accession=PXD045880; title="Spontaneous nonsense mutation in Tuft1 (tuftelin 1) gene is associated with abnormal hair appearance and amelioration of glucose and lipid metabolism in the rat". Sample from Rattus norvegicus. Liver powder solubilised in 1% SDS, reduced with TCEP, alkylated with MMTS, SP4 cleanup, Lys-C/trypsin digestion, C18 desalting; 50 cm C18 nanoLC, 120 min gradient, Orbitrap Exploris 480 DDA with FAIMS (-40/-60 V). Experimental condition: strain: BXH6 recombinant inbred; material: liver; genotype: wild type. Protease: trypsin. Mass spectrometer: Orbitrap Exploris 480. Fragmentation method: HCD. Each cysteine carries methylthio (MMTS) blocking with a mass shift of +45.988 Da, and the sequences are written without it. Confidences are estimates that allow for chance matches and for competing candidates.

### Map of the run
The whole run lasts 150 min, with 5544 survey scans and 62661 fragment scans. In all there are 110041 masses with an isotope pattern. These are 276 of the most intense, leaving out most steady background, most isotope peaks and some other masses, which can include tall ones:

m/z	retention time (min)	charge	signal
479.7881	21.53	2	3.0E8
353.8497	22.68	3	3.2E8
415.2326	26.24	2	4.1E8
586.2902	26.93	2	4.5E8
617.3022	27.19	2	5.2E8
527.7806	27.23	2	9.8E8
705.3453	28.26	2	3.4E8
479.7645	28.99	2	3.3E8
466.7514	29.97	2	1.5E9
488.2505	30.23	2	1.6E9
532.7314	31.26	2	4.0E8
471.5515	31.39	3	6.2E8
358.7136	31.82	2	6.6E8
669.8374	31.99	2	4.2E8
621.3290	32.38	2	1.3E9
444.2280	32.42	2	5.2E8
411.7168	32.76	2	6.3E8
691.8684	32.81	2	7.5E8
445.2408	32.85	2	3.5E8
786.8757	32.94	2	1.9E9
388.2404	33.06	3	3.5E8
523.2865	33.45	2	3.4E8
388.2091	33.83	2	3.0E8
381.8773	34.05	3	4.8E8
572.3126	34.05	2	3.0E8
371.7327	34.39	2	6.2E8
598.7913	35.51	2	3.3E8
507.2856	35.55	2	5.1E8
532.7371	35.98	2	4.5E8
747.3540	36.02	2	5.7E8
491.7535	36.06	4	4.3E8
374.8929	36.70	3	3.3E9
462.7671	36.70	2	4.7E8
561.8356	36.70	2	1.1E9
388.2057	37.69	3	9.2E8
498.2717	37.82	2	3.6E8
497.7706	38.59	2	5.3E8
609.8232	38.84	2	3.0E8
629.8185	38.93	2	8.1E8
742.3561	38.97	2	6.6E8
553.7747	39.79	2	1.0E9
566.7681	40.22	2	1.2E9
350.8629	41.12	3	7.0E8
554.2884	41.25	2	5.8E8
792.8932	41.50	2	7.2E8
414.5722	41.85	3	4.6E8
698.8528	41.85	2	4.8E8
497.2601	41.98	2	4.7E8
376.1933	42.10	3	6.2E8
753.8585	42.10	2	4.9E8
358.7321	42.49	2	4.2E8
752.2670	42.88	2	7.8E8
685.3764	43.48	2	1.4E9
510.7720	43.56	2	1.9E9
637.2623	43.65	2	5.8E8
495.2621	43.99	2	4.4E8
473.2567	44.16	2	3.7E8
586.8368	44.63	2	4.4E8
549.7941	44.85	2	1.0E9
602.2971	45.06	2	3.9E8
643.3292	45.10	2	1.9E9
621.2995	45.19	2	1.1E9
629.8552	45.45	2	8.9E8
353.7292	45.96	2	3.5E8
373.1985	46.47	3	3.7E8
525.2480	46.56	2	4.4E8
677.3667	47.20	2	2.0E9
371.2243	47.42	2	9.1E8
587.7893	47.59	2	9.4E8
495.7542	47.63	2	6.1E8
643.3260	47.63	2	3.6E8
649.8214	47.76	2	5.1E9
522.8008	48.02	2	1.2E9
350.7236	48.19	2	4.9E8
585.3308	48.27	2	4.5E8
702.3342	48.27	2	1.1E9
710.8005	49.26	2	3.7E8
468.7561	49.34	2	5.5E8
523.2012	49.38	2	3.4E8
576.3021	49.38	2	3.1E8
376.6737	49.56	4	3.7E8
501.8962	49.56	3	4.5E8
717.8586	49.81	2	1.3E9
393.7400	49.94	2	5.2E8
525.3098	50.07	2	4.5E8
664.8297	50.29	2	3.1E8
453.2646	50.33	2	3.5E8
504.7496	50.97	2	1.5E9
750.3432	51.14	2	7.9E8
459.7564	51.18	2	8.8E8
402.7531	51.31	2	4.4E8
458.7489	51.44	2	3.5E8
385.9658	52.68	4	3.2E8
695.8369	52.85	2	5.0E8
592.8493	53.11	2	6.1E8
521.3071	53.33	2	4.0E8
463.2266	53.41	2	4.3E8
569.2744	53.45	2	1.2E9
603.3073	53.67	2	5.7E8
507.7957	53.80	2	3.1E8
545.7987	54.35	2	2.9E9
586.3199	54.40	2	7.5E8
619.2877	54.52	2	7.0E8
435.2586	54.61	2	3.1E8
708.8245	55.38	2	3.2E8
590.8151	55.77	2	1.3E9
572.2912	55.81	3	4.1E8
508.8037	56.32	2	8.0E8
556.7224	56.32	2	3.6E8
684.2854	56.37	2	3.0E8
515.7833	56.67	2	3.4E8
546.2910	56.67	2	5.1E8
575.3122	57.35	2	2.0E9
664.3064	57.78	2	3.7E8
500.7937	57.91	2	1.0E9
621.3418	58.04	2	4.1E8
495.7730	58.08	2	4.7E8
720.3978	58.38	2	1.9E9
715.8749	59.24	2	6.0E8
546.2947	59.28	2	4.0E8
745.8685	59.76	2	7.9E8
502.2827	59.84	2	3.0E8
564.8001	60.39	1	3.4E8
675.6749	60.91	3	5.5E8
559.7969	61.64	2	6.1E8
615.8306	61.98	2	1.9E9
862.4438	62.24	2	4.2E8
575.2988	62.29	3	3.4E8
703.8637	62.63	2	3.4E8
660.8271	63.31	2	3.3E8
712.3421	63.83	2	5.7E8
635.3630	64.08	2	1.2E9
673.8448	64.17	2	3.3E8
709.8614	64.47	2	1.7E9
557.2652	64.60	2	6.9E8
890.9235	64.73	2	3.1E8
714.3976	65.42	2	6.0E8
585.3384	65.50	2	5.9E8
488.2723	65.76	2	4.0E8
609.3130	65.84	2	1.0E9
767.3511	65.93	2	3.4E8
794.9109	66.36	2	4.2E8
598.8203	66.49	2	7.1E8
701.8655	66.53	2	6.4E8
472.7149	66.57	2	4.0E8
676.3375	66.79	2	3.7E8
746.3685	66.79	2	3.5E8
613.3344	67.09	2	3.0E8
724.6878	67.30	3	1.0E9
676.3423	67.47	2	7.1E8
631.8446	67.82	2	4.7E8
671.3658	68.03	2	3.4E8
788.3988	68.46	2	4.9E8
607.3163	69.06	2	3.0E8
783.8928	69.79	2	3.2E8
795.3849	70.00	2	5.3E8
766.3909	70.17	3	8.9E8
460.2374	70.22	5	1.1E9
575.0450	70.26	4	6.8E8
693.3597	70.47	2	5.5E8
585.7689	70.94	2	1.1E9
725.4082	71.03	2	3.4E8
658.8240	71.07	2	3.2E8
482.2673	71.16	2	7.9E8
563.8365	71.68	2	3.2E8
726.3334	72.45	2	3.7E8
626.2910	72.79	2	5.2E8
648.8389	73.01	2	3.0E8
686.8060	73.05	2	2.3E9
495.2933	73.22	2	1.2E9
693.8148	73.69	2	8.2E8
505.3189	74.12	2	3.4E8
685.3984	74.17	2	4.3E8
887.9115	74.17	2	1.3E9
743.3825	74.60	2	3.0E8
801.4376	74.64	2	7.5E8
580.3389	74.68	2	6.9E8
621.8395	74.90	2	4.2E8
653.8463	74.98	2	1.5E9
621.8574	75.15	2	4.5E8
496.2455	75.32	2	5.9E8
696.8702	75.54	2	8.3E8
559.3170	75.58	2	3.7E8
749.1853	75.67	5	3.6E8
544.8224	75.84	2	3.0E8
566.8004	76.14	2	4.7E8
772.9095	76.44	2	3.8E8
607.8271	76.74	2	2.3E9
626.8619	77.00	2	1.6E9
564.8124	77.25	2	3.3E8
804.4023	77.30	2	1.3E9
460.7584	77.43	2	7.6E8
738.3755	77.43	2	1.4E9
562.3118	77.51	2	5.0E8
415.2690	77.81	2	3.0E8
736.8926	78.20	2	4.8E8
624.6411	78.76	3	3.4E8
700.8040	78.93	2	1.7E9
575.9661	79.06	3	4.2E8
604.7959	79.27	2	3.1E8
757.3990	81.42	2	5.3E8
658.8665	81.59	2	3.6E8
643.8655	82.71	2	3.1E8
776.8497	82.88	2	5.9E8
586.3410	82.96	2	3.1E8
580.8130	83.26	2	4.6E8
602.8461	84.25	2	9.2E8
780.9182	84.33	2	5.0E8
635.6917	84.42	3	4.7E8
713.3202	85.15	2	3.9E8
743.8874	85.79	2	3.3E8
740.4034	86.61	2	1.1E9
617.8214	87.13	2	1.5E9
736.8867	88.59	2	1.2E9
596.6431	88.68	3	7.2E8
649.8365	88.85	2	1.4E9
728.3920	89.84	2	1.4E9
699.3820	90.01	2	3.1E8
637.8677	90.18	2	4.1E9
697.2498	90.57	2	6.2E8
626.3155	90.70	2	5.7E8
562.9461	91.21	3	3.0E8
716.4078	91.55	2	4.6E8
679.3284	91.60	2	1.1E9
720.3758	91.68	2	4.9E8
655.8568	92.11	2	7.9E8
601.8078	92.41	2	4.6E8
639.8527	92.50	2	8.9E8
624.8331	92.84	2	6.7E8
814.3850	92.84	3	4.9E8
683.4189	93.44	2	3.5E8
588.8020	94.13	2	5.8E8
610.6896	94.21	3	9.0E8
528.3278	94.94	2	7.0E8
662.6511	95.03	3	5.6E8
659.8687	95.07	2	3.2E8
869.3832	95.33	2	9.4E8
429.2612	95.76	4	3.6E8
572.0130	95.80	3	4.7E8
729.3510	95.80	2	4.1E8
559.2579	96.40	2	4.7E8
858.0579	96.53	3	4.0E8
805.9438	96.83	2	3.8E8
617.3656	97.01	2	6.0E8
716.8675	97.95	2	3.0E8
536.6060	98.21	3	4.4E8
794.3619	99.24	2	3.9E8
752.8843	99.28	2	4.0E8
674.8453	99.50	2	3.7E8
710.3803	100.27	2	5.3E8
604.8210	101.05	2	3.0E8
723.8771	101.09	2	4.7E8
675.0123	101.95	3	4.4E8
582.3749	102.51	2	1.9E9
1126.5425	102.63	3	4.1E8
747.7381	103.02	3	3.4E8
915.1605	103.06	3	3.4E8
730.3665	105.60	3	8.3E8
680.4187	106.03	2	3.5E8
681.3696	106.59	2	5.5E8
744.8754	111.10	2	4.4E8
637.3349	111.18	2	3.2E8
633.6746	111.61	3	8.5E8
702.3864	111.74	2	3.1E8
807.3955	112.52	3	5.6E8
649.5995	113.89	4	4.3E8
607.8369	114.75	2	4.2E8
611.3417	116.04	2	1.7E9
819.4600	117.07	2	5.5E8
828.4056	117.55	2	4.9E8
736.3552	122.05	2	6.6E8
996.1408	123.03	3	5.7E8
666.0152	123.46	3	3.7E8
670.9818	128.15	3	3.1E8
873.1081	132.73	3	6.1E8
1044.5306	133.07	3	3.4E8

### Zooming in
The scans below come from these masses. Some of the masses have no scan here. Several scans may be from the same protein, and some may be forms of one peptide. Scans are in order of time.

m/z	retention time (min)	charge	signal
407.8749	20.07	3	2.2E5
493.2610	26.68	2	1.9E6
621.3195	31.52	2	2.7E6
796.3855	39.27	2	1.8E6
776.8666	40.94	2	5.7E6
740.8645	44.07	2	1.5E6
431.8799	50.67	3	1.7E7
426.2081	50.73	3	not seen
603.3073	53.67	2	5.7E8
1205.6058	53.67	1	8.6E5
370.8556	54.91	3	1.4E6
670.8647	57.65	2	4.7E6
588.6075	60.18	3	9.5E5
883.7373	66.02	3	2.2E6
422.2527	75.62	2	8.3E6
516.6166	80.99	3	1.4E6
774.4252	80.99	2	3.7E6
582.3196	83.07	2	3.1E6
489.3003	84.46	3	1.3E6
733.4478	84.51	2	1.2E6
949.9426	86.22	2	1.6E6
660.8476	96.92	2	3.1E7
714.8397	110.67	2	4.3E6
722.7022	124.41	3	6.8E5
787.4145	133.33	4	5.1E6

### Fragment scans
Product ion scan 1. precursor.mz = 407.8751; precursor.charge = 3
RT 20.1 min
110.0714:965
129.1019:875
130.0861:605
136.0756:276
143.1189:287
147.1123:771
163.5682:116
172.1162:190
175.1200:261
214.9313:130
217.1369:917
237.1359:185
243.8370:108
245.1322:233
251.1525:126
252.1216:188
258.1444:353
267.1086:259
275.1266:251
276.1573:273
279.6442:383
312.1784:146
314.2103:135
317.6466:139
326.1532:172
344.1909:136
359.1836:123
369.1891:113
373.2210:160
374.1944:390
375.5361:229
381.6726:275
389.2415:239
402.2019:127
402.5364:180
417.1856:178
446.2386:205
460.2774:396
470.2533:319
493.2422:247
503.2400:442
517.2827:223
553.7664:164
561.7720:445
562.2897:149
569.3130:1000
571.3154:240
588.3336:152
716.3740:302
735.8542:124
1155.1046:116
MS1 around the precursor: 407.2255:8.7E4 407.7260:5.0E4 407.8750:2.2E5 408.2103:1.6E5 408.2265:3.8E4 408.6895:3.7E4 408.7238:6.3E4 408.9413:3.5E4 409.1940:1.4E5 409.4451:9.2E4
Interpreted peaks: 110.0714 is imm. H; 129.1019 is y1-18; 130.0861 is y1-17; 147.1123 is y1; 237.1359 is b2; 252.1216 is b4(2+); 258.1444 is y2-18; 267.1086 is int HE; 275.1266 is int HH; 276.1573 is y2; 317.6466 is b5(2+); 374.1944 is b3; 381.6726 is b6(2+); 389.2415 is y3; 402.2019 is prec-17(3+); 402.5364 is prec-17(3+) iso1; 417.1856 is b7(2+); 460.2774 is y4; 493.2422 is y8(2+); 503.2400 is b4; 561.7720 is y9(2+); 571.3154 is y5-17; 588.3336 is y5
Likeliest peptide: VHHEMQALEK
Certainty: confident
Source protein: Mediator of RNA polymerase II transcription subunit 4 (Med4, Q561Q8)

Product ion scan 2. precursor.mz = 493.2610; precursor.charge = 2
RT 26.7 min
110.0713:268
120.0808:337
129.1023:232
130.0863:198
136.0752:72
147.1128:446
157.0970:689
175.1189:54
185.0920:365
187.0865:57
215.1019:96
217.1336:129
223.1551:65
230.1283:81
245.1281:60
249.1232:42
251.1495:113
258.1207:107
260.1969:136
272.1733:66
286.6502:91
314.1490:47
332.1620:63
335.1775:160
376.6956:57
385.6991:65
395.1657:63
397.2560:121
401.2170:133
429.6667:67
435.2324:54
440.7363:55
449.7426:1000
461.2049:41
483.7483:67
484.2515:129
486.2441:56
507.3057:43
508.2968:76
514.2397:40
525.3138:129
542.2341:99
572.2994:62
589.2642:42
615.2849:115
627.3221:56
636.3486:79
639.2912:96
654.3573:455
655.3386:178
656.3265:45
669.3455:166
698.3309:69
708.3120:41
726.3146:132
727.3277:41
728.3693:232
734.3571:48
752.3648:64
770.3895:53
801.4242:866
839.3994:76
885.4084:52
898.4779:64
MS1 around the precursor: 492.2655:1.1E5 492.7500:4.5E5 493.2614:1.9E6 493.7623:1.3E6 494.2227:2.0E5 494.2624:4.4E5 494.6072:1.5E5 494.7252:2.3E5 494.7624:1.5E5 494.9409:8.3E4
Interpreted peaks: 110.0713 is imm. H; 120.0808 is imm. F; 129.1023 is y1-18; 130.0863 is y1-17; 147.1128 is y1; 157.0970 is a2; 185.0920 is b2; 217.1336 is int PF-28; 223.1551 is int HI-28; 245.1281 is int PF; 251.1495 is int HI; 260.1969 is y2; 314.1490 is b3-18; 332.1620 is b3; 395.1657 is int EQH; 397.2560 is y3; 401.2170 is y6(2+); 440.7363 is y7-18(2+); 449.7426 is y7(2+); 461.2049 is b4; 484.2515 is prec-18(2+); 507.3057 is y4-18; 525.3138 is y4; 542.2341 is int FEQH; 589.2642 is b5; 636.3486 is y5-18; 639.2912 is int PFEQH; 654.3573 is y5; 708.3120 is b6-18; 726.3146 is b6; 801.4242 is y6; 839.3994 is b7; 898.4779 is y7
Likeliest peptide: SPFEQHIK
Certainty: confident
Source protein: Protein FAM3C (Fam3c, Q810F4)

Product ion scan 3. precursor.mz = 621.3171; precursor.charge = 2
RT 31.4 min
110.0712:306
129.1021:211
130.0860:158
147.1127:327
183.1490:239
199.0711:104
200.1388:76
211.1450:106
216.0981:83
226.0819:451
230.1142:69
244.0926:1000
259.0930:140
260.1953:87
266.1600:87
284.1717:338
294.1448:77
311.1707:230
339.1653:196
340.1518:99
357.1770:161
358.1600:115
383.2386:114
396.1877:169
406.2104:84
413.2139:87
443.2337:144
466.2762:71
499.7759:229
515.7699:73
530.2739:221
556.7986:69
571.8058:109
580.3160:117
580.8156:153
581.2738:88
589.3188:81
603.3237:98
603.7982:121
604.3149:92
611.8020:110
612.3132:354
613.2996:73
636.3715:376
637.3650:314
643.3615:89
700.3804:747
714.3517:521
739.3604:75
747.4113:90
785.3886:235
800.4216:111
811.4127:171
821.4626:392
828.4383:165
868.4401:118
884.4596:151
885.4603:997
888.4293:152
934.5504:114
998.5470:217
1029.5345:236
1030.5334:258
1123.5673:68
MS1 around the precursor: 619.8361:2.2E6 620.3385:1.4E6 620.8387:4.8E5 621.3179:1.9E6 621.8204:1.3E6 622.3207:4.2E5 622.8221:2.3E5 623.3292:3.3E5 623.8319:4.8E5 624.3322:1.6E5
Interpreted peaks: 110.0712 is imm. H; 129.1021 is y1-18; 130.0860 is y1-17; 147.1127 is y1; 216.0981 is a2; 226.0819 is b2-18; 244.0926 is b2; 266.1600 is y2-18; 284.1717 is y2; 339.1653 is b3-18; 340.1518 is b3-17; 357.1770 is b3; 383.2386 is y3; 396.1877 is b4-18; 406.2104 is y7-17(2+); 413.2139 is int NLGQ; 443.2337 is y8(2+); 466.2762 is y4-64; 499.7759 is y9(2+); 530.2739 is y4; 556.7986 is y10(2+); 589.3188 is prec-64(2+); 612.3132 is prec-18(2+); 643.3615 is y5; 700.3804 is y6; 811.4127 is y7-17; 821.4626 is y8-64; 828.4383 is y7; 868.4401 is y8-17; 885.4603 is y8; 934.5504 is y9-64; 998.5470 is y9
Likeliest peptide: ENLGQGIM(ox)VHK
Certainty: confident
Source protein: Epoxide hydrolase 1 (Ephx1, P07687)

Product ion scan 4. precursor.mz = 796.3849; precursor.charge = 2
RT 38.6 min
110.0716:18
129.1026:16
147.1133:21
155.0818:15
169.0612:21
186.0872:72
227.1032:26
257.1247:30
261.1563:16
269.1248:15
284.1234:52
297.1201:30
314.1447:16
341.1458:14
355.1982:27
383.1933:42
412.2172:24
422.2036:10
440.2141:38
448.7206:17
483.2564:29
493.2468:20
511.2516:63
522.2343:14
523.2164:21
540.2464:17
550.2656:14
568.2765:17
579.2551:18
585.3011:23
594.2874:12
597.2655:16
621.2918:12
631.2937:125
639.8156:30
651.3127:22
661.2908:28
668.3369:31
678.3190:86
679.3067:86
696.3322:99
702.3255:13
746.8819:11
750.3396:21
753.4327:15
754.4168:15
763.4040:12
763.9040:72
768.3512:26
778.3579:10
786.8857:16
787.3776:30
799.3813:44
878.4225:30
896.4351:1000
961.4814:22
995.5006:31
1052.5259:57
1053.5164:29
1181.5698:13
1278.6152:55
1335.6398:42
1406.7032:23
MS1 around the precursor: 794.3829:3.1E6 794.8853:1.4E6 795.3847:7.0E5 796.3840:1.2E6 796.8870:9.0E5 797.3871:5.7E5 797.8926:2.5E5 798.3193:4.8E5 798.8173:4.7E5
Interpreted peaks: 129.1026 is y1-18; 147.1133 is y1; 155.0818 is int GP; 169.0612 is b2-17; 186.0872 is b2; 227.1032 is int PE; 257.1247 is b3; 284.1234 is int GPE; 297.1201 is b4-17; 314.1447 is b4; 341.1458 is int GPEG; 383.1933 is int PEGV; 440.2141 is y8-17(2+); 448.7206 is y8(2+); 522.2343 is b6-18; 523.2164 is b6-17; 540.2464 is b6; 579.2551 is b7-18; 597.2655 is b7; 621.2918 is int PPAPEE; 631.2937 is y5; 639.8156 is y12(2+); 668.3369 is y13(2+); 678.3190 is b8-18; 679.3067 is b8-17; 696.3322 is b8; 702.3255 is y6; 787.3776 is prec-18(2+); 799.3813 is y7; 878.4225 is y8-18; 896.4351 is y8; 961.4814 is b11; 995.5006 is y9; 1052.5259 is y10; 1181.5698 is y11; 1278.6152 is y12; 1335.6398 is y13; 1406.7032 is y14
Likeliest peptide: GQAGPEGVPPAPEEEK
Certainty: confident
Source protein: Hypoxia up-regulated protein 1 (Hyou1, Q63617)

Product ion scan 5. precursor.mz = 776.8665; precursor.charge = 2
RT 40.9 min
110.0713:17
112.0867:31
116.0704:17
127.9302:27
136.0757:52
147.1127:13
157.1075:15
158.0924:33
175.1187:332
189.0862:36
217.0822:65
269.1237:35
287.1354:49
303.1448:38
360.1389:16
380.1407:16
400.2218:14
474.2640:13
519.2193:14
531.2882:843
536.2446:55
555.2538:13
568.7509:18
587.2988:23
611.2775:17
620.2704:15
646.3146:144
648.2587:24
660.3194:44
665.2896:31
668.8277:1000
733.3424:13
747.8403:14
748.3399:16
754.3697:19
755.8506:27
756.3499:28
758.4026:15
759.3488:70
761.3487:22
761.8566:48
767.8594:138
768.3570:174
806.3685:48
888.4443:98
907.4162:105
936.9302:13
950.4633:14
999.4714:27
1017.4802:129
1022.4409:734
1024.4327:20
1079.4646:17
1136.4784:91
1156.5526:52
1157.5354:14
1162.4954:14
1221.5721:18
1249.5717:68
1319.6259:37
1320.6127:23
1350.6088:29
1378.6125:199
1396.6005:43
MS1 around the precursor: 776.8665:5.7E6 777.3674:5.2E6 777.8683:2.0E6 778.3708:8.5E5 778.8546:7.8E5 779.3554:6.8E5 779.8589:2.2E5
Interpreted peaks: 112.0867 is imm. R-17; 136.0757 is imm. Y; 157.1075 is y1-18; 158.0924 is y1-17; 175.1187 is y1; 189.0862 is a2; 217.0822 is b2; 287.1354 is y2-17; 380.1407 is b3; 400.2218 is y3-17; 474.2640 is y4; 519.2193 is b4-17; 531.2882 is y5; 536.2446 is b4; 568.7509 is b10(2+); 587.2988 is y10(2+); 646.3146 is y6; 648.2587 is b5-17; 660.3194 is y11-17(2+); 665.2896 is b5; 668.8277 is y11(2+); 733.3424 is y12(2+); 761.3487 is b6-17; 767.8594 is prec-18(2+); 768.3570 is prec-17(2+); 888.4443 is y8; 907.4162 is b7; 999.4714 is y9-18; 1017.4802 is y9; 1022.4409 is b8; 1079.4646 is b9; 1136.4784 is b10; 1156.5526 is y10-17; 1221.5721 is a11; 1249.5717 is b11; 1319.6259 is y11-17; 1350.6088 is a12; 1378.6125 is b12
Likeliest peptide: SEYRELEDGGLER
Certainty: confident
Source protein: Epoxide hydrolase 1 (Ephx1, P07687)

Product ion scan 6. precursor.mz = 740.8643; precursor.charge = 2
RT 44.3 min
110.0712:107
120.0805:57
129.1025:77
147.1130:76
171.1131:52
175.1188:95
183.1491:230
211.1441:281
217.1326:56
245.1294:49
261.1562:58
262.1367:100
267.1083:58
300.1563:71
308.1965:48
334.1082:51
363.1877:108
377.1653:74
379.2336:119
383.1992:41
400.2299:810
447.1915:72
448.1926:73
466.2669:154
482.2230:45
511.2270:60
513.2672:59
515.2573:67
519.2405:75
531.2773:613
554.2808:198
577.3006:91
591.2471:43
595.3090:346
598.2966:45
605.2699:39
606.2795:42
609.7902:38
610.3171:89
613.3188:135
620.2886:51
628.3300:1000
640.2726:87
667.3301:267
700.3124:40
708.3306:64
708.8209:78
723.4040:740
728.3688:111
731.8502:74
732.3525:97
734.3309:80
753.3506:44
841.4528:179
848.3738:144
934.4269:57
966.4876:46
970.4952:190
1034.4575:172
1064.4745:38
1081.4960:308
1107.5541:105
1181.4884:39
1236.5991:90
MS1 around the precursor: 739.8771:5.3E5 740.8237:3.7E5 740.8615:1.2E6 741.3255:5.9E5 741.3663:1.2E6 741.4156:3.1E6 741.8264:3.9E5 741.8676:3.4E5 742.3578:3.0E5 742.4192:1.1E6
Interpreted peaks: 110.0712 is imm. H; 120.0805 is imm. F; 175.1188 is y1; 217.1326 is a2; 245.1294 is b2; 400.2299 is y3; 511.2270 is b4; 515.2573 is y4; 554.2808 is y9(2+); 640.2726 is b5; 667.3301 is y11(2+); 728.3688 is y6; 731.8502 is prec-18(2+); 732.3525 is prec-17(2+); 753.3506 is b6; 841.4528 is y7; 970.4952 is y8; 1064.4745 is b9-17; 1081.4960 is b9; 1107.5541 is y9; 1236.5991 is y10
Likeliest peptide: FPEHELNVDPQR
Certainty: confident
Source protein: Hypoxia up-regulated protein 1 (Hyou1, Q63617)
Probable co-eluting peptide: LGEM(ox)WNNTAADDK [z=2] - 147.1130 is y1; 171.1131 is b2; 300.1563 is b3; 377.1653 is y3; 447.1915 is b4; 519.2405 is y5; 620.2886 is y6; 734.3309 is y7; 848.3738 is y8; 1034.4575 is y9; 1181.4884 is y10

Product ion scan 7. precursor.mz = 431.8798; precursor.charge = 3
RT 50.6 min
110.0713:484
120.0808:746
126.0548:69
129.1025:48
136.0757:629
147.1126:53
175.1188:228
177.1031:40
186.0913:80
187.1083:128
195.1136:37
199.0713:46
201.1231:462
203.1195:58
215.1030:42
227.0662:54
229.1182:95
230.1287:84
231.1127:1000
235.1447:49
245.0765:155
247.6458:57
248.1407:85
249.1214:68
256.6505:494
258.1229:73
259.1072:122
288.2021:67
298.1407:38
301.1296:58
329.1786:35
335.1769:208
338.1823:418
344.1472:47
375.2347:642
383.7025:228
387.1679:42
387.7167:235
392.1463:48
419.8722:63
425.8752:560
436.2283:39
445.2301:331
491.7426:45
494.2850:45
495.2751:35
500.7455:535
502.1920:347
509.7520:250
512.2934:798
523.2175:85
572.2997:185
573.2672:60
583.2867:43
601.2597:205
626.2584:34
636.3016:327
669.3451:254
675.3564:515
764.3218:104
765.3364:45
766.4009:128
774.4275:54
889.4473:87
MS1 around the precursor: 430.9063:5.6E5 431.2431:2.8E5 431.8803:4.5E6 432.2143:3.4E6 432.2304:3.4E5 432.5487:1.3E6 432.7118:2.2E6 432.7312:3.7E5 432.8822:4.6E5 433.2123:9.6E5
Interpreted peaks: 110.0713 is imm. H; 120.0808 is imm. F; 136.0757 is imm. Y; 175.1188 is y1; 187.1083 is int DV-28; 201.1231 is int SL; 215.1030 is int DV; 227.0662 is int ED-18; 245.0765 is int ED; 247.6458 is y4-18(2+); 248.1407 is a2; 256.6505 is y4(2+); 258.1229 is b2-18; 259.1072 is b2-17; 288.2021 is y2; 301.1296 is int YH; 329.1786 is y5-18(2+); 338.1823 is y5(2+); 344.1472 is int EDV; 375.2347 is y3; 387.1679 is b3-18; 387.7167 is y6(2+); 392.1463 is int FED; 425.8752 is prec-18(3+); 436.2283 is y7-18(2+); 445.2301 is y7(2+); 494.2850 is y4-18; 500.7455 is y8-18(2+); 502.1920 is b4-18; 509.7520 is y8(2+); 512.2934 is y4; 583.2867 is y9(2+); 601.2597 is b5-18; 675.3564 is y5; 764.3218 is b6-18; 774.4275 is y6; 889.4473 is y7
Likeliest peptide: QFEDVYHSLR
Certainty: confident
Source protein: Arylacetamide deacetylase (Aadac, Q9QZH8)

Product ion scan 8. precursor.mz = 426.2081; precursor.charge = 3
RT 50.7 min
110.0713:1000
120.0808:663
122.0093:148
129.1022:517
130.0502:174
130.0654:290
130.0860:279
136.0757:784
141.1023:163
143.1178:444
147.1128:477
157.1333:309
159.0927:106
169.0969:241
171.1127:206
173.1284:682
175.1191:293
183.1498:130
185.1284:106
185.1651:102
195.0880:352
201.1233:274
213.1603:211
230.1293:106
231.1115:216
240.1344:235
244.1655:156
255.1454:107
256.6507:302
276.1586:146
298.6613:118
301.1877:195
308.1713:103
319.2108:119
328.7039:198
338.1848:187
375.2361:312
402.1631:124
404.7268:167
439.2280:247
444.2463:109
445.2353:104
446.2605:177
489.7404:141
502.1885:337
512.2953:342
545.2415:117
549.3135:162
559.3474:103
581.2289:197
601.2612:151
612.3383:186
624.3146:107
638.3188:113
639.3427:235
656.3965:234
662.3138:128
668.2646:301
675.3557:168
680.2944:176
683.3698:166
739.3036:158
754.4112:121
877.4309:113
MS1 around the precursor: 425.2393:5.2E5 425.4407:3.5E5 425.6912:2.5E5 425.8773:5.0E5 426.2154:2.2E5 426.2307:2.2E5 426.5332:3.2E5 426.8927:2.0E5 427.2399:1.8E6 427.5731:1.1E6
Against scan 7, this peptide measures about 17.02 Da lighter. Recurring here: scan 7's y1, y3, y4, y4(2+), y5, y5(2+) and y7(2+).
Interpreted peaks: 110.0713 is imm. H; 120.0808 is imm. F; 136.0757 is imm. Y; 175.1191 is y1; 231.1115 is a2; 256.6507 is y4(2+); 338.1848 is y5(2+); 375.2361 is y3; 445.2353 is y7(2+); 512.2953 is y4; 675.3557 is y5
Likeliest peptide: (pyro)-QFEDVYHSLR
Certainty: fairly confident
Source protein: Arylacetamide deacetylase (Aadac, Q9QZH8)

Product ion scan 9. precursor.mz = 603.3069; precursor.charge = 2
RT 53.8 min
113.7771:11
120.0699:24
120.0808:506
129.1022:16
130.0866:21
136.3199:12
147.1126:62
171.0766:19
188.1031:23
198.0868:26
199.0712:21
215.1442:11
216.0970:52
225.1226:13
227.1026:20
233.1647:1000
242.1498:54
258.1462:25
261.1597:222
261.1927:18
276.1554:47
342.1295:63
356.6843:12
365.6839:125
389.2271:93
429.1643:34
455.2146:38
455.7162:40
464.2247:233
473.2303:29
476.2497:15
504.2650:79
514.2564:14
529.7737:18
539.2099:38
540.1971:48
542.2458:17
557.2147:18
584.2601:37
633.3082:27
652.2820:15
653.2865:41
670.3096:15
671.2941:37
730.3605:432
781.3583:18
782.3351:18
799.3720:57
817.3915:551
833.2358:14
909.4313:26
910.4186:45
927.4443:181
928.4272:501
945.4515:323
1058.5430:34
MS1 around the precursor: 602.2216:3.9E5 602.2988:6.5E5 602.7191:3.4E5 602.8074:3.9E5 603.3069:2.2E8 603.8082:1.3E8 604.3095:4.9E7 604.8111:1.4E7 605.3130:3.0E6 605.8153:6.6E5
Interpreted peaks: 120.0808 is imm. F; 129.1022 is y1-18; 130.0866 is y1-17; 147.1126 is y1; 188.1031 is int QS-28; 198.0868 is int QS-18; 216.0970 is int QS; 227.1026 is int PE; 233.1647 is a2; 242.1498 is int IQ; 258.1462 is y2-18; 261.1597 is b2; 276.1554 is y2; 342.1295 is int PED; 365.6839 is y6(2+); 429.1643 is int SPED; 455.2146 is int PEDL; 464.2247 is y8-18(2+); 473.2303 is y8(2+); 476.2497 is b4; 504.2650 is y4; 529.7737 is y9(2+); 633.3082 is y5; 730.3605 is y6; 817.3915 is y7; 927.4443 is y8-18; 928.4272 is y8-17; 945.4515 is y8; 1058.5430 is y9
Likeliest peptide: FIQSPEDLEK
Certainty: confident
Source protein: Glutathione S-transferase alpha-1 (Gsta1, P00502)

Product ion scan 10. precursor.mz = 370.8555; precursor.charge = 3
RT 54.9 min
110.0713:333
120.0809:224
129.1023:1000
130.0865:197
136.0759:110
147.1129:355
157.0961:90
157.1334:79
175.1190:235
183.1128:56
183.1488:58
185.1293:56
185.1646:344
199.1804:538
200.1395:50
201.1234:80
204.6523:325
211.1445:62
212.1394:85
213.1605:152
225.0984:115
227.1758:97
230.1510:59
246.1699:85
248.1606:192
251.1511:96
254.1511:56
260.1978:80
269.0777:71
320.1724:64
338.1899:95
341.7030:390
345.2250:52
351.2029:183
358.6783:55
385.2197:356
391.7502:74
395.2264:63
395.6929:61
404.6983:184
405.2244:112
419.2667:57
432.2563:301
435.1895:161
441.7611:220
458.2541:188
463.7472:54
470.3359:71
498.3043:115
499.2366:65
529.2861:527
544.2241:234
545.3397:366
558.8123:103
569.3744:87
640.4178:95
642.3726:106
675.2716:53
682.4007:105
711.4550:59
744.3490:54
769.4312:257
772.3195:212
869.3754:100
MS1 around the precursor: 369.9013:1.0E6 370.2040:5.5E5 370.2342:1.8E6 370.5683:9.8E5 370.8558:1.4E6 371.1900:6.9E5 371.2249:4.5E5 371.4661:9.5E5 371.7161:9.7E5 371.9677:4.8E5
Interpreted peaks: 120.0809 is imm. F; 129.1023 is y1-18; 130.0865 is y1-17; 147.1129 is y1; 230.1510 is y2-18; 248.1606 is y2; 395.2264 is y3; 419.2667 is b4-17; 435.1895 is y7(2+); 499.2366 is y8(2+); 544.2241 is y4; 675.2716 is y5; 772.3195 is y6; 869.3754 is y7
Likeliest peptide: IKPPMCFTK
Certainty: confident
Source protein: Ethanolamine-phosphate phospho-lyase (Etnppl, M0R7F6)

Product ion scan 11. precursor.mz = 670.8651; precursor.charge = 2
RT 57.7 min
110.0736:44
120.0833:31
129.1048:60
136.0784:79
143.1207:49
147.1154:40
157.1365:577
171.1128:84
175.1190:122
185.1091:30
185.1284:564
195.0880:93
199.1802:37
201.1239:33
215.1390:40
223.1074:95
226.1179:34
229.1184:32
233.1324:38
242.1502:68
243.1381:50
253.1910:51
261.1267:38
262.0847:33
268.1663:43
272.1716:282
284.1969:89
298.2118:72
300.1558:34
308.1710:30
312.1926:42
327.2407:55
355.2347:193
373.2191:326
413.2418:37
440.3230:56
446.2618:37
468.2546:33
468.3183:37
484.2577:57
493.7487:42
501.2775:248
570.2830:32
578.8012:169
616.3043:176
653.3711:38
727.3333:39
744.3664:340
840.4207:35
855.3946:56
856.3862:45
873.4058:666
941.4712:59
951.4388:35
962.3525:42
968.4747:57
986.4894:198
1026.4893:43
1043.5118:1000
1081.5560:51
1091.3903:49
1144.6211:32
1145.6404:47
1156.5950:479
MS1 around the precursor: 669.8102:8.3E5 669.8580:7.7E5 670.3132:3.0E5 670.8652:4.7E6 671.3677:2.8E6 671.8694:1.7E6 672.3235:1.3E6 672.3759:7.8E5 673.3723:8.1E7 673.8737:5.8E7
Interpreted peaks: 171.1128 is int LG; 175.1190 is y1; 185.1284 is b2; 226.1179 is int QP; 284.1969 is int ILG; 298.2118 is b3; 300.1558 is int GLE; 327.2407 is a4; 355.2347 is b4; 373.2191 is y3; 413.2418 is int LGLE; 440.3230 is a5; 468.3183 is b5; 493.7487 is y8(2+); 501.2775 is y4; 570.2830 is y10-17(2+); 578.8012 is y10(2+); 616.3043 is y5; 727.3333 is y6-17; 744.3664 is y6; 855.3946 is y7-18; 856.3862 is y7-17; 873.4058 is y7; 968.4747 is y8-18; 986.4894 is y8; 1026.4893 is y9-17; 1043.5118 is y9; 1156.5950 is y10
Likeliest peptide: AILGLEQDQPTR
Certainty: confident
Source protein: Zinc finger protein ZPR1 (Zpr1, A6J476)

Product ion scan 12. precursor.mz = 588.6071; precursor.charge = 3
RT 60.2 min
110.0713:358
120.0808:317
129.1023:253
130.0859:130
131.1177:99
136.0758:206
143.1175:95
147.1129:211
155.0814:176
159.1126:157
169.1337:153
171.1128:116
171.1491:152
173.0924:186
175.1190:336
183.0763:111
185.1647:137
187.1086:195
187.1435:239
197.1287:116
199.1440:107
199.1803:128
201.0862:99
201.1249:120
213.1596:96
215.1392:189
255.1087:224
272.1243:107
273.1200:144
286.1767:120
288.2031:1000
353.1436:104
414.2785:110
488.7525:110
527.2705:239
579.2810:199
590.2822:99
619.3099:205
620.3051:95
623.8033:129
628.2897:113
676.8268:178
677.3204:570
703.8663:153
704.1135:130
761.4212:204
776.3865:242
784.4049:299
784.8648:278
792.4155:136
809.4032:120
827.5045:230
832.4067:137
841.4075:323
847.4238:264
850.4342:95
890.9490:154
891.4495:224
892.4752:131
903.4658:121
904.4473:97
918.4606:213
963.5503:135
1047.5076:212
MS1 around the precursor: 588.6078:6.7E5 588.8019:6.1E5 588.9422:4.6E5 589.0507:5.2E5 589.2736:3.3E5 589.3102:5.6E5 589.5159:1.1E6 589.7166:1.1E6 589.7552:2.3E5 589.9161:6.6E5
Interpreted peaks: 110.0713 is imm. H; 120.0808 is imm. F; 173.0924 is a2; 175.1190 is y1; 183.0763 is b2-18; 201.0862 is b2; 272.1243 is int EAA; 579.2810 is y10-18(2+); 590.2822 is y4; 623.8033 is y11(2+); 677.3204 is y5; 776.3865 is y6; 847.4238 is y7; 918.4606 is y8; 1047.5076 is y9
Likeliest peptide: EASTEAQEAAVSFMHR
Certainty: confident
Source protein: Villin-like (Vill, D3Z8F1)

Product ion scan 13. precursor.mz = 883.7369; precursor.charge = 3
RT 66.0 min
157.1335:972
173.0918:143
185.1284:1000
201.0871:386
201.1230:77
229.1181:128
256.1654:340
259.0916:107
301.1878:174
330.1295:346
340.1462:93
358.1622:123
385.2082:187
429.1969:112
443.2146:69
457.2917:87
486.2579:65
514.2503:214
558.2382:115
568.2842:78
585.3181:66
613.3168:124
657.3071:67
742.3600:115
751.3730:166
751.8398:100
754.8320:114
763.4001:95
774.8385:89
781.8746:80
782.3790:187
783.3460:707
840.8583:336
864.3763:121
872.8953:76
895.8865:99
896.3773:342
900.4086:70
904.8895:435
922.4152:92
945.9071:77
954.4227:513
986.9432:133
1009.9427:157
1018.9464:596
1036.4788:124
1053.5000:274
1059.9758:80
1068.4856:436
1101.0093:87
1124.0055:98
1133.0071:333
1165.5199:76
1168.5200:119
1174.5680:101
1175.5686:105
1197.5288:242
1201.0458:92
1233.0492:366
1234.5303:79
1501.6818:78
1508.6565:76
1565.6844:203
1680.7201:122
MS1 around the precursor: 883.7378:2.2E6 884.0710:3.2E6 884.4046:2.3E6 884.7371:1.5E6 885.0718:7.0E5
Interpreted peaks: 157.1335 is a2; 173.0918 is int AE-28; 185.1284 is b2; 201.0871 is int AE; 201.1230 is int EV-28; 229.1181 is int EV; 256.1654 is b3; 259.0916 is int EE; 301.1878 is y3; 330.1295 is int AEE; 358.1622 is int EEV; 385.2082 is b4; 429.1969 is int AEEV; 443.2146 is int LAEE; 457.2917 is y4; 486.2579 is a5; 514.2503 is b5; 613.3168 is b6; 742.3600 is b7; 754.8320 is y13(2+); 774.8385 is y14-17(2+); 783.3460 is y14(2+); 840.8583 is y15(2+); 872.8953 is y16-64(2+); 895.8865 is y16-18(2+); 896.3773 is y16-17(2+); 904.8895 is y16(2+); 945.9071 is y17-17(2+); 954.4227 is y17(2+); 986.9432 is y18-64(2+); 1009.9427 is y18-18(2+); 1018.9464 is y18(2+); 1036.4788 is y9-17; 1053.5000 is y9; 1059.9758 is y19-17(2+); 1068.4856 is y19(2+); 1124.0055 is y20-18(2+); 1133.0071 is y20(2+); 1165.5199 is y21-64(2+); 1168.5200 is y10; 1197.5288 is y21(2+); 1201.0458 is y22-64(2+); 1233.0492 is y22(2+); 1501.6818 is y14-64; 1508.6565 is y13; 1565.6844 is y14; 1680.7201 is y15
Likeliest peptide: ALAEEVEVQDGPNEDGNM(ox)FMRPGK
Certainty: tentative
Also possible: ALAEEVEVQDGPNEDGNMFM(ox)RPGK - tentative
Same sequence; the site is what is uncertain.
Source protein: Cytochrome c-1 (Cyc1, D3ZFQ8)

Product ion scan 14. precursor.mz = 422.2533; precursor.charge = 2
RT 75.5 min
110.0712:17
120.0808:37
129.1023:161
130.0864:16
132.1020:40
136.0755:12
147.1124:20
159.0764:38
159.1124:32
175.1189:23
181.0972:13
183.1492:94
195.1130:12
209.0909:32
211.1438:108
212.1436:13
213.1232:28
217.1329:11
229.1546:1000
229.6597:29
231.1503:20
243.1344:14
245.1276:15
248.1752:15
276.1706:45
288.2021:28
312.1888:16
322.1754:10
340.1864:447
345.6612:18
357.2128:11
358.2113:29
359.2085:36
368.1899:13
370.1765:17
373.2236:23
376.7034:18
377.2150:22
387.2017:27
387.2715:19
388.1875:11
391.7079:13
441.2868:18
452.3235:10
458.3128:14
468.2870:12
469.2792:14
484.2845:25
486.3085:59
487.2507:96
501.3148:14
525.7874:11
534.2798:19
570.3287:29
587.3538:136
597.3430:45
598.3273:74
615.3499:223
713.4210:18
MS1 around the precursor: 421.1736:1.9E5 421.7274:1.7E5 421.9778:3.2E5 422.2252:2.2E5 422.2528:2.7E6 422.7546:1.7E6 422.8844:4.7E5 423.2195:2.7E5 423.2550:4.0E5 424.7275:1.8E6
Interpreted peaks: 129.1023 is y1-18; 130.0864 is y1-17; 147.1124 is y1; 213.1232 is b2-17; 358.2113 is b3; 468.2870 is b4-18; 469.2792 is b4-17; 486.3085 is b4; 597.3430 is y5-17
Likeliest peptide: TKQKNPK
Certainty: tentative
Also possible: KQTKPNK - doubtful
Another sequence also explains some of the peaks.

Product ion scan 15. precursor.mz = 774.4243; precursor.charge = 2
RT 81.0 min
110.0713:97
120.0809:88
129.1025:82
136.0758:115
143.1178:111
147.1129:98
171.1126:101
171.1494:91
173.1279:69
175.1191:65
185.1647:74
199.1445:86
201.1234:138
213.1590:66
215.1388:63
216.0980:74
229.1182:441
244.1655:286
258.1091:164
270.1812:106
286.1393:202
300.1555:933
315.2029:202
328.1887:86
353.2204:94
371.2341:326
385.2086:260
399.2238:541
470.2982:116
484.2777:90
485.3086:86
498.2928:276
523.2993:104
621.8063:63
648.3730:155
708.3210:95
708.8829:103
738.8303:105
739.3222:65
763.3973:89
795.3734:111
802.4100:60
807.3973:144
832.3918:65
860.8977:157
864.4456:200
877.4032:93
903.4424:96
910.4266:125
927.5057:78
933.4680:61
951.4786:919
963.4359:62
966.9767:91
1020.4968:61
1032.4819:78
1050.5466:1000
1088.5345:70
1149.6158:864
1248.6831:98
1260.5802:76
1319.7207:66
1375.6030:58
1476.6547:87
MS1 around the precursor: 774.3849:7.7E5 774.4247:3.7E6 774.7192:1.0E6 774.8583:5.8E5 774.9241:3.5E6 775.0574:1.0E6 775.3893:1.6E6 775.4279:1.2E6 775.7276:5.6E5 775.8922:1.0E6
Interpreted peaks: 129.1025 is y1-18; 136.0758 is imm. Y; 143.1178 is int AV-28; 147.1129 is y1; 171.1126 is int AV; 171.1494 is int VV-28; 199.1445 is int VV; 201.1234 is a2; 229.1182 is b2; 244.1655 is y2; 270.1812 is int AVV; 286.1393 is int DAV; 300.1555 is b3; 315.2029 is y3; 385.2086 is int DAVV; 399.2238 is b4; 470.2982 is a5; 485.3086 is y5; 498.2928 is b5; 648.3730 is y6; 763.3973 is y7; 864.4456 is y8; 933.4680 is y9-18; 951.4786 is y9; 1050.5466 is y10; 1149.6158 is y11; 1248.6831 is y12; 1319.7207 is y13
Likeliest peptide: LDAVVVSTDYGLAPK
Certainty: confident
Source protein: Arylacetamide deacetylase (Aadac, Q9QZH8)

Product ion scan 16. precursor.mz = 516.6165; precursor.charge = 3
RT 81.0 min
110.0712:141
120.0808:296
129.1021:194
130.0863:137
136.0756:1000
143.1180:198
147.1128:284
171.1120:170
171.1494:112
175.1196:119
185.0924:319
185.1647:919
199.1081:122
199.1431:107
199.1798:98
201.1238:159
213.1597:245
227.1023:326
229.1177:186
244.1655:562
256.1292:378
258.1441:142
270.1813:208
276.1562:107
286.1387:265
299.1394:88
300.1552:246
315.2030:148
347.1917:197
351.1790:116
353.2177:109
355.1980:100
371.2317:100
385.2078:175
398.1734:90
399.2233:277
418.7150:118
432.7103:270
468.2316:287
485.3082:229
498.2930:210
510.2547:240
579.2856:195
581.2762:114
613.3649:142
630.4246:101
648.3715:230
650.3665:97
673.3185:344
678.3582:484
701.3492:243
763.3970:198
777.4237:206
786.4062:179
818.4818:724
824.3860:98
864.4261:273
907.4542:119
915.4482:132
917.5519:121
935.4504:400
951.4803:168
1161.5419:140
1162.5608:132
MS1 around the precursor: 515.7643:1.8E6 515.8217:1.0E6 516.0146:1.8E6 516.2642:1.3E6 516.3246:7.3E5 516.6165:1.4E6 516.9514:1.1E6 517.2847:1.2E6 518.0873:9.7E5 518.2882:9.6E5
The same neutral mass as scan 15, at another charge and at about the same time. The peaks in common include scan 15's b5, y1, y2, y3, y5, y6, y7 and y9.
Interpreted peaks: 129.1021 is y1-18; 130.0863 is y1-17; 136.0756 is imm. Y; 147.1128 is y1; 201.1238 is a2; 229.1177 is b2; 244.1655 is y2; 270.1813 is int AVV; 286.1387 is int DAV; 300.1552 is b3; 315.2030 is y3; 371.2317 is a4; 385.2078 is int DAVV; 399.2233 is b4; 485.3082 is y5; 498.2930 is b5; 648.3715 is y6; 763.3970 is y7; 951.4803 is y9
Likeliest peptide: LDAVVVSTDYGLAPK
Certainty: confident
Source protein: Arylacetamide deacetylase (Aadac, Q9QZH8)

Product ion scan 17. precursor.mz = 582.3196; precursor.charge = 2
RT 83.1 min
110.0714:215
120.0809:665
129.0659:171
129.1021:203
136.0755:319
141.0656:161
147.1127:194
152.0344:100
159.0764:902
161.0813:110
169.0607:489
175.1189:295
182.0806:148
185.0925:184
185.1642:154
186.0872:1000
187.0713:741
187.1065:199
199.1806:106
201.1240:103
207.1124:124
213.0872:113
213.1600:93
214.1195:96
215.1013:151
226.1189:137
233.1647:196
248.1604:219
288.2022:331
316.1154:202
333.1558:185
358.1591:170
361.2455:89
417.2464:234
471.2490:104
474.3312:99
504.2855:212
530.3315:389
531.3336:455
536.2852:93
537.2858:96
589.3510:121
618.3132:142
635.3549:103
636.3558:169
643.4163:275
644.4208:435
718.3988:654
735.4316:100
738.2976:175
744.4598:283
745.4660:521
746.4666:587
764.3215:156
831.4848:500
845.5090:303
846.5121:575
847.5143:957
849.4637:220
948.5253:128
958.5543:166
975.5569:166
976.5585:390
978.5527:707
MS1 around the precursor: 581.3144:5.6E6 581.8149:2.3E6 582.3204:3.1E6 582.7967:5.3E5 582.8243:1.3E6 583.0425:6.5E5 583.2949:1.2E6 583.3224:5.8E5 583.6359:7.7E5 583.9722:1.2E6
Interpreted peaks: 120.0809 is imm. F; 129.1021 is y1-18; 147.1127 is y1; 169.0607 is b2-17; 186.0872 is b2; 248.1604 is y2; 333.1558 is b3; 358.1591 is int IED; 361.2455 is y3; 471.2490 is int IEDL; 474.3312 is y4; 589.3510 is y5; 718.3988 is y6; 831.4848 is y7; 978.5527 is y8
Likeliest peptide: GQFIEDLITK
Certainty: confident
Source protein: Thyroid hormone receptor interactor 4 (Trip4, A0ABK0LWZ7)
Probable co-eluting peptide: DAETTLLELR [z=2] - 175.1189 is y1; 187.0713 is b2; 288.2022 is y2; 316.1154 is b3; 417.2464 is y3; 530.3315 is y4; 643.4163 is y5; 744.4598 is y6; 845.5090 is y7

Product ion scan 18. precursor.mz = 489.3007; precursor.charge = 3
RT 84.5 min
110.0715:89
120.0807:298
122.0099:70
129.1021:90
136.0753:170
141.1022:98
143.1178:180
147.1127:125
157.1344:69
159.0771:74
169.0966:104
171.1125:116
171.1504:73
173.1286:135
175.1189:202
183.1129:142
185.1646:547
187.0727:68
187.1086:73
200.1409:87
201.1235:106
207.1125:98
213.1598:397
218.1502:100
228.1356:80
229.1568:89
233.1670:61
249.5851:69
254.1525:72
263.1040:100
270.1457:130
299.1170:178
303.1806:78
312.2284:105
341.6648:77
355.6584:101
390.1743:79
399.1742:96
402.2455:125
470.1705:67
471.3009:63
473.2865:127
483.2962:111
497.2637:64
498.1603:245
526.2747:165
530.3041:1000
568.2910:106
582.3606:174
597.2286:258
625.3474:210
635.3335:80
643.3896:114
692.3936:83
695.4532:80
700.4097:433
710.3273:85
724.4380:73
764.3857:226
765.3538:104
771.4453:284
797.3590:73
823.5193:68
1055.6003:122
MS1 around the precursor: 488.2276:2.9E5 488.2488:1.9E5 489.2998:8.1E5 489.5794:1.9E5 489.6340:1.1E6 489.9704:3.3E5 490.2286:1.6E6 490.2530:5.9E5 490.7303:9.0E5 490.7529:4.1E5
Interpreted peaks: 143.1178 is int GI-28; 171.1125 is int GI; 175.1189 is y1; 185.1646 is a2; 200.1409 is int VQ-28; 213.1598 is b2; 228.1356 is int VQ; 303.1806 is y2; 312.2284 is b3; 402.2455 is y3; 473.2865 is y4; 483.2962 is prec-18(3+); 530.3041 is y5; 582.3606 is b7; 643.3896 is y6; 700.4097 is y7; 771.4453 is y8; 1055.6003 is y12
Likeliest peptide: VLVVGGGIAGLGAVQR
Certainty: confident
Source protein: Polyamine oxidase (Paox, A0A8I6AEP5)

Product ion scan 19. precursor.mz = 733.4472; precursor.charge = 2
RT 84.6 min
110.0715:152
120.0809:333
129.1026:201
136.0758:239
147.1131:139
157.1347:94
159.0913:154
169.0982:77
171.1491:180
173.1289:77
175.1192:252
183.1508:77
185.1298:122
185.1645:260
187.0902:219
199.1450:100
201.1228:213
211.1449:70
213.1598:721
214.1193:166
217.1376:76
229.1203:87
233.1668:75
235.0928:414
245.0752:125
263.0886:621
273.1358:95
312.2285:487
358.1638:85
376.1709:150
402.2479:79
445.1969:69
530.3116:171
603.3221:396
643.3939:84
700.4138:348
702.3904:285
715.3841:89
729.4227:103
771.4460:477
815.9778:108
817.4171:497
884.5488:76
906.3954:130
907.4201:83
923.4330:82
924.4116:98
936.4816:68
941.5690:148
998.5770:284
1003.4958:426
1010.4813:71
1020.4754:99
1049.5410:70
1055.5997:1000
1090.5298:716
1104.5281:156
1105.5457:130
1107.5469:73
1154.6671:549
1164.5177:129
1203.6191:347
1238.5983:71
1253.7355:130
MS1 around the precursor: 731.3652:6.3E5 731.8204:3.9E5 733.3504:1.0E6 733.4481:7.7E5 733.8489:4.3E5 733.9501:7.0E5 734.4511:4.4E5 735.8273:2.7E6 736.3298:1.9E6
Same neutral mass as scan 18, in a different charge state and at about the same time. Shared peaks include scan 18's b3, y1, y3, y5, y6, y7, y8 and y12.
Interpreted peaks: 175.1192 is y1; 185.1645 is a2; 213.1598 is b2; 214.1193 is int VGG; 312.2285 is b3; 402.2479 is y3; 530.3116 is y5; 643.3939 is y6; 700.4138 is y7; 771.4460 is y8; 941.5690 is y10; 998.5770 is y11; 1055.5997 is y12; 1154.6671 is y13; 1253.7355 is y14
Likeliest peptide: VLVVGGGIAGLGAVQR
Certainty: confident
Source protein: Polyamine oxidase (Paox, A0A8I6AEP5)

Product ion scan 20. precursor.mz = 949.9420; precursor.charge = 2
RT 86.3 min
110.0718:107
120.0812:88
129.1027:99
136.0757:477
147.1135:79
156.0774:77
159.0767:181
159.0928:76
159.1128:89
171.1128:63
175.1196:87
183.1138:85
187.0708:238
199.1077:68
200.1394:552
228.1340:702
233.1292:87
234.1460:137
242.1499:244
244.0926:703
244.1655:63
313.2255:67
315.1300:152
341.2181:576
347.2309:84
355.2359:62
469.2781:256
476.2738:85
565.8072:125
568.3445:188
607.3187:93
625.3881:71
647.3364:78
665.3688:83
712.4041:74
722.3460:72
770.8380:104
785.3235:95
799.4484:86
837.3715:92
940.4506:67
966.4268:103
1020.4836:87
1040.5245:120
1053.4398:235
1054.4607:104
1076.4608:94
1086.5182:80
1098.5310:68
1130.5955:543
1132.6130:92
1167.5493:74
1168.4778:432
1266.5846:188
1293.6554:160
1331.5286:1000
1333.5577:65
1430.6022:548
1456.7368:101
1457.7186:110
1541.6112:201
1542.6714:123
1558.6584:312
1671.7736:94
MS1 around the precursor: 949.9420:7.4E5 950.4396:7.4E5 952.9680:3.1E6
Interpreted peaks: 129.1027 is y1-18; 136.0757 is imm. Y; 147.1135 is y1; 200.1394 is a2; 228.1340 is b2; 234.1460 is y2; 242.1499 is int LQ; 313.2255 is a3; 341.2181 is b3; 347.2309 is y3; 355.2359 is int LLQ; 469.2781 is b4; 476.2738 is y4; 568.3445 is b5; 607.3187 is y5; 722.3460 is y6; 770.8380 is y13-18(2+); 837.3715 is y7; 966.4268 is y8; 1053.4398 is y9; 1168.4778 is y10; 1331.5286 is y11; 1430.6022 is y12; 1541.6112 is y13-17; 1558.6584 is y13; 1671.7736 is y14
Likeliest peptide: NLLQVYDSEDDMEISK
Certainty: confident
Source protein: N-acetylated alpha-linked acidic dipeptidase-like 2 (Naaladl2, A0A8I6ACN8)

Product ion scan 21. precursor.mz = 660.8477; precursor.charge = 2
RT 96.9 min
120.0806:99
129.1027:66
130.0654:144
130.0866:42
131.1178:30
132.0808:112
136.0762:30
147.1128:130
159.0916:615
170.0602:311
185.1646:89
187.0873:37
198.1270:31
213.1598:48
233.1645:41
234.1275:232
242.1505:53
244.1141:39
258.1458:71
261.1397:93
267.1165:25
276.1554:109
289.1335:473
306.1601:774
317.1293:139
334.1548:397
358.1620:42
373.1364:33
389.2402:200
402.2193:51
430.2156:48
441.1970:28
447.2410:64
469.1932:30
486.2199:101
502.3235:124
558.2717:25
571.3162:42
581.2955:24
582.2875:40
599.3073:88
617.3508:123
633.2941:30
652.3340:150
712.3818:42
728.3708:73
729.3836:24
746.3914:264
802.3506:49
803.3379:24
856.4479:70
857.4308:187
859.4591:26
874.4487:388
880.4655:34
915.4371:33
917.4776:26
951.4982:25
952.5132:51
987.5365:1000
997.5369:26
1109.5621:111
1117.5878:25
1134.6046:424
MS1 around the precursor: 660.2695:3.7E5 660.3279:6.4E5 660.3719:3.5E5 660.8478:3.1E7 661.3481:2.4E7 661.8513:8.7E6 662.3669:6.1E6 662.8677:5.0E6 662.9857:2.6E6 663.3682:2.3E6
Interpreted peaks: 120.0806 is imm. F; 129.1027 is y1-18; 130.0866 is y1-17; 147.1128 is y1; 159.0916 is imm. W; 242.1505 is int LQ; 258.1458 is y2-18; 276.1554 is y2; 306.1601 is a2; 334.1548 is b2; 358.1620 is int EDI; 373.1364 is int QED; 389.2402 is y3; 447.2410 is b3; 486.2199 is int LQED; 502.3235 is y4; 558.2717 is b4-17; 617.3508 is y5; 652.3340 is prec-17(2+); 746.3914 is y6; 856.4479 is y7-18; 857.4308 is y7-17; 874.4487 is y7; 987.5365 is y8; 1117.5878 is y9-17; 1134.6046 is y9
Likeliest peptide: WFLQEDILEK
Certainty: confident
Source protein: Arylacetamide deacetylase (Aadac, Q9QZH8)

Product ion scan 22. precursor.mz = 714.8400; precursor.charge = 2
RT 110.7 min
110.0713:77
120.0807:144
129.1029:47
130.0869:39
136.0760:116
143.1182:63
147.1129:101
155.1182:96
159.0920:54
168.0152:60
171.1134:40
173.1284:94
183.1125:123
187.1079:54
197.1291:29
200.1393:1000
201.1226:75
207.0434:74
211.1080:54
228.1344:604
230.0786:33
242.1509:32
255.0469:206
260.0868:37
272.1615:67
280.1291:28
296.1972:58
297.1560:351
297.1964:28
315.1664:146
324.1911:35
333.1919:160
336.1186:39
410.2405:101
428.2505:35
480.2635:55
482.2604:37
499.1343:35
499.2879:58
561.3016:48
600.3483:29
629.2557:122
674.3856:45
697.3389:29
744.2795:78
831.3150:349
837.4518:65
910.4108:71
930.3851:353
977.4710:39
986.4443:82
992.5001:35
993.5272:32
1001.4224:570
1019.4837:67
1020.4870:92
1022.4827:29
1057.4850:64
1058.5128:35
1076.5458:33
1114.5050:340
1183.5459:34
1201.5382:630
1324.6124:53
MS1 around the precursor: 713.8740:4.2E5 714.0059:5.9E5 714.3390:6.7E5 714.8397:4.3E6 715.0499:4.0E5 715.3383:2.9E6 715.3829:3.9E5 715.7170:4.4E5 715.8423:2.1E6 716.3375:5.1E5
Interpreted peaks: 120.0807 is imm. F; 129.1029 is y1-18; 130.0869 is y1-17; 143.1182 is int AV-28; 147.1129 is y1; 159.0920 is imm. W; 171.1134 is int AV; 173.1284 is int LS-28; 183.1125 is int LS-18; 187.1079 is int VS; 200.1393 is a2; 201.1226 is int LS; 211.1080 is b2-17; 228.1344 is b2; 272.1615 is int SLA; 297.1560 is b3-18; 315.1664 is b3; 333.1919 is y2; 410.2405 is b4-18; 428.2505 is b4; 480.2635 is y3; 482.2604 is b5-17; 499.1343 is int SDCF; 499.2879 is b5; 629.2557 is y4; 744.2795 is y5; 831.3150 is y6; 930.3851 is y7; 1001.4224 is y8; 1114.5050 is y9; 1201.5382 is y10
Likeliest peptide: NLSLAVSDCFWK
Certainty: confident
Source protein: Dynamin-like GTPase OPA1, mitochondrial (Opa1, Q2TA68)

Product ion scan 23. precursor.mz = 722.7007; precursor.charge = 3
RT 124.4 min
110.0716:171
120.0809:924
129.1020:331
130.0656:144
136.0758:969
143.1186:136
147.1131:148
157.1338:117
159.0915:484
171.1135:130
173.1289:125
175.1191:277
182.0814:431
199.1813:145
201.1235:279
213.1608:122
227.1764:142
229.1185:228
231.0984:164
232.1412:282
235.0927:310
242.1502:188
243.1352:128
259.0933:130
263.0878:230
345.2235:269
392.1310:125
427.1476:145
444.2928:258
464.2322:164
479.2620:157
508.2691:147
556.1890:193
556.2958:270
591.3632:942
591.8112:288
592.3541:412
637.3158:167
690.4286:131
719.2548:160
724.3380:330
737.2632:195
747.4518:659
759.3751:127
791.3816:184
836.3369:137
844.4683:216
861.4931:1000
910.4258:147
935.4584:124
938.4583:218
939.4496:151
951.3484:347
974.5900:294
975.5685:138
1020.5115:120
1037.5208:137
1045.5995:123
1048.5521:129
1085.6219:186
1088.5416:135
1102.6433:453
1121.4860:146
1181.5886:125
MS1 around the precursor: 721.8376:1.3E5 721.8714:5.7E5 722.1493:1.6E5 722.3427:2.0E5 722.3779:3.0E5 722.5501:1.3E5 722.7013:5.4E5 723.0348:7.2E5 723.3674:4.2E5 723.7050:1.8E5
Interpreted peaks: 120.0809 is imm. F; 136.0758 is imm. Y; 143.1186 is int IG-28; 171.1135 is int IG; 175.1191 is y1; 201.1235 is int DI-28; 213.1608 is int VL; 229.1185 is int DI; 231.0984 is a2; 232.1412 is y2; 242.1502 is int IGA; 259.0933 is b2; 345.2235 is y3; 427.1476 is b4-18; 444.2928 is y4; 556.1890 is b5-18; 591.3632 is y5; 690.4286 is y6; 719.2548 is b6-18; 737.2632 is b6; 747.4518 is y7; 836.3369 is b7; 844.4683 is y8-17; 861.4931 is y8; 951.3484 is b8; 974.5900 is y9; 1085.6219 is y11-17; 1102.6433 is y11
Likeliest peptide: EEADEYVDIGALNGVFVLGR
Certainty: confident
Source protein: ATP-citrate synthase (Acly, P16638)

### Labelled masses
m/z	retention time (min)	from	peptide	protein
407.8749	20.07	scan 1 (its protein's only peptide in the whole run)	VHHEMQALEK	Med4 (rests on one peptide)
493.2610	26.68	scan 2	SPFEQHIK	Fam3c
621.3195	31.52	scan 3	ENLGQGIM(ox)VHK	Ephx1
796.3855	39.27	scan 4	GQAGPEGVPPAPEEEK	Hyou1
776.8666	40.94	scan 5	SEYRELEDGGLER	Ephx1
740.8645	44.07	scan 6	FPEHELNVDPQR	Hyou1
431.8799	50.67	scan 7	QFEDVYHSLR	Aadac
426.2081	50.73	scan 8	(pyro)-QFEDVYHSLR	Aadac
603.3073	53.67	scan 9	FIQSPEDLEK	Gsta1
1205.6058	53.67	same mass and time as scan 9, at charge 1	FIQSPEDLEK	Gsta1
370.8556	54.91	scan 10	IKPPMCFTK	Etnppl
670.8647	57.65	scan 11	AILGLEQDQPTR	Zpr1
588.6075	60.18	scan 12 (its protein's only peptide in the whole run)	EASTEAQEAAVSFMHR	Vill (rests on one peptide)
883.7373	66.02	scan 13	ALAEEVEVQDGPNEDGNM(ox)FMRPGK (site uncertain)	Cyc1
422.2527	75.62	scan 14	TKQKNPK (only a guess)	-
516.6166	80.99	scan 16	LDAVVVSTDYGLAPK	Aadac
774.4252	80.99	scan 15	LDAVVVSTDYGLAPK	Aadac
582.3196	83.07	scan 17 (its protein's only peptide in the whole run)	GQFIEDLITK	Trip4 (rests on one peptide)
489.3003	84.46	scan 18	VLVVGGGIAGLGAVQR	Paox
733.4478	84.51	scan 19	VLVVGGGIAGLGAVQR	Paox
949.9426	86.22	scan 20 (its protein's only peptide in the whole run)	NLLQVYDSEDDMEISK	Naaladl2 (rests on one peptide)
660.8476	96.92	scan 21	WFLQEDILEK	Aadac
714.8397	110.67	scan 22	NLSLAVSDCFWK	Opa1
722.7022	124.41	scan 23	EEADEYVDIGALNGVFVLGR	Acly
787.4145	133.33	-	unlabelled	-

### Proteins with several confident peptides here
- Scans 3 and 5: 2 peptides of Epoxide hydrolase 1 (Ephx1, P07687). These scans cover residues 335-347 and 376-386 of its 455 residues.
- Scans 4 and 6: 2 peptides of Hypoxia up-regulated protein 1 (Hyou1, Q63617). These scans cover residues 120-131 and 670-685 of its 999 residues.
- Scans 7, 8, 15, 16 and 21: 3 peptides of Arylacetamide deacetylase (Aadac, Q9QZH8). These scans cover residues 135-149 and 155-174 of its 398 residues.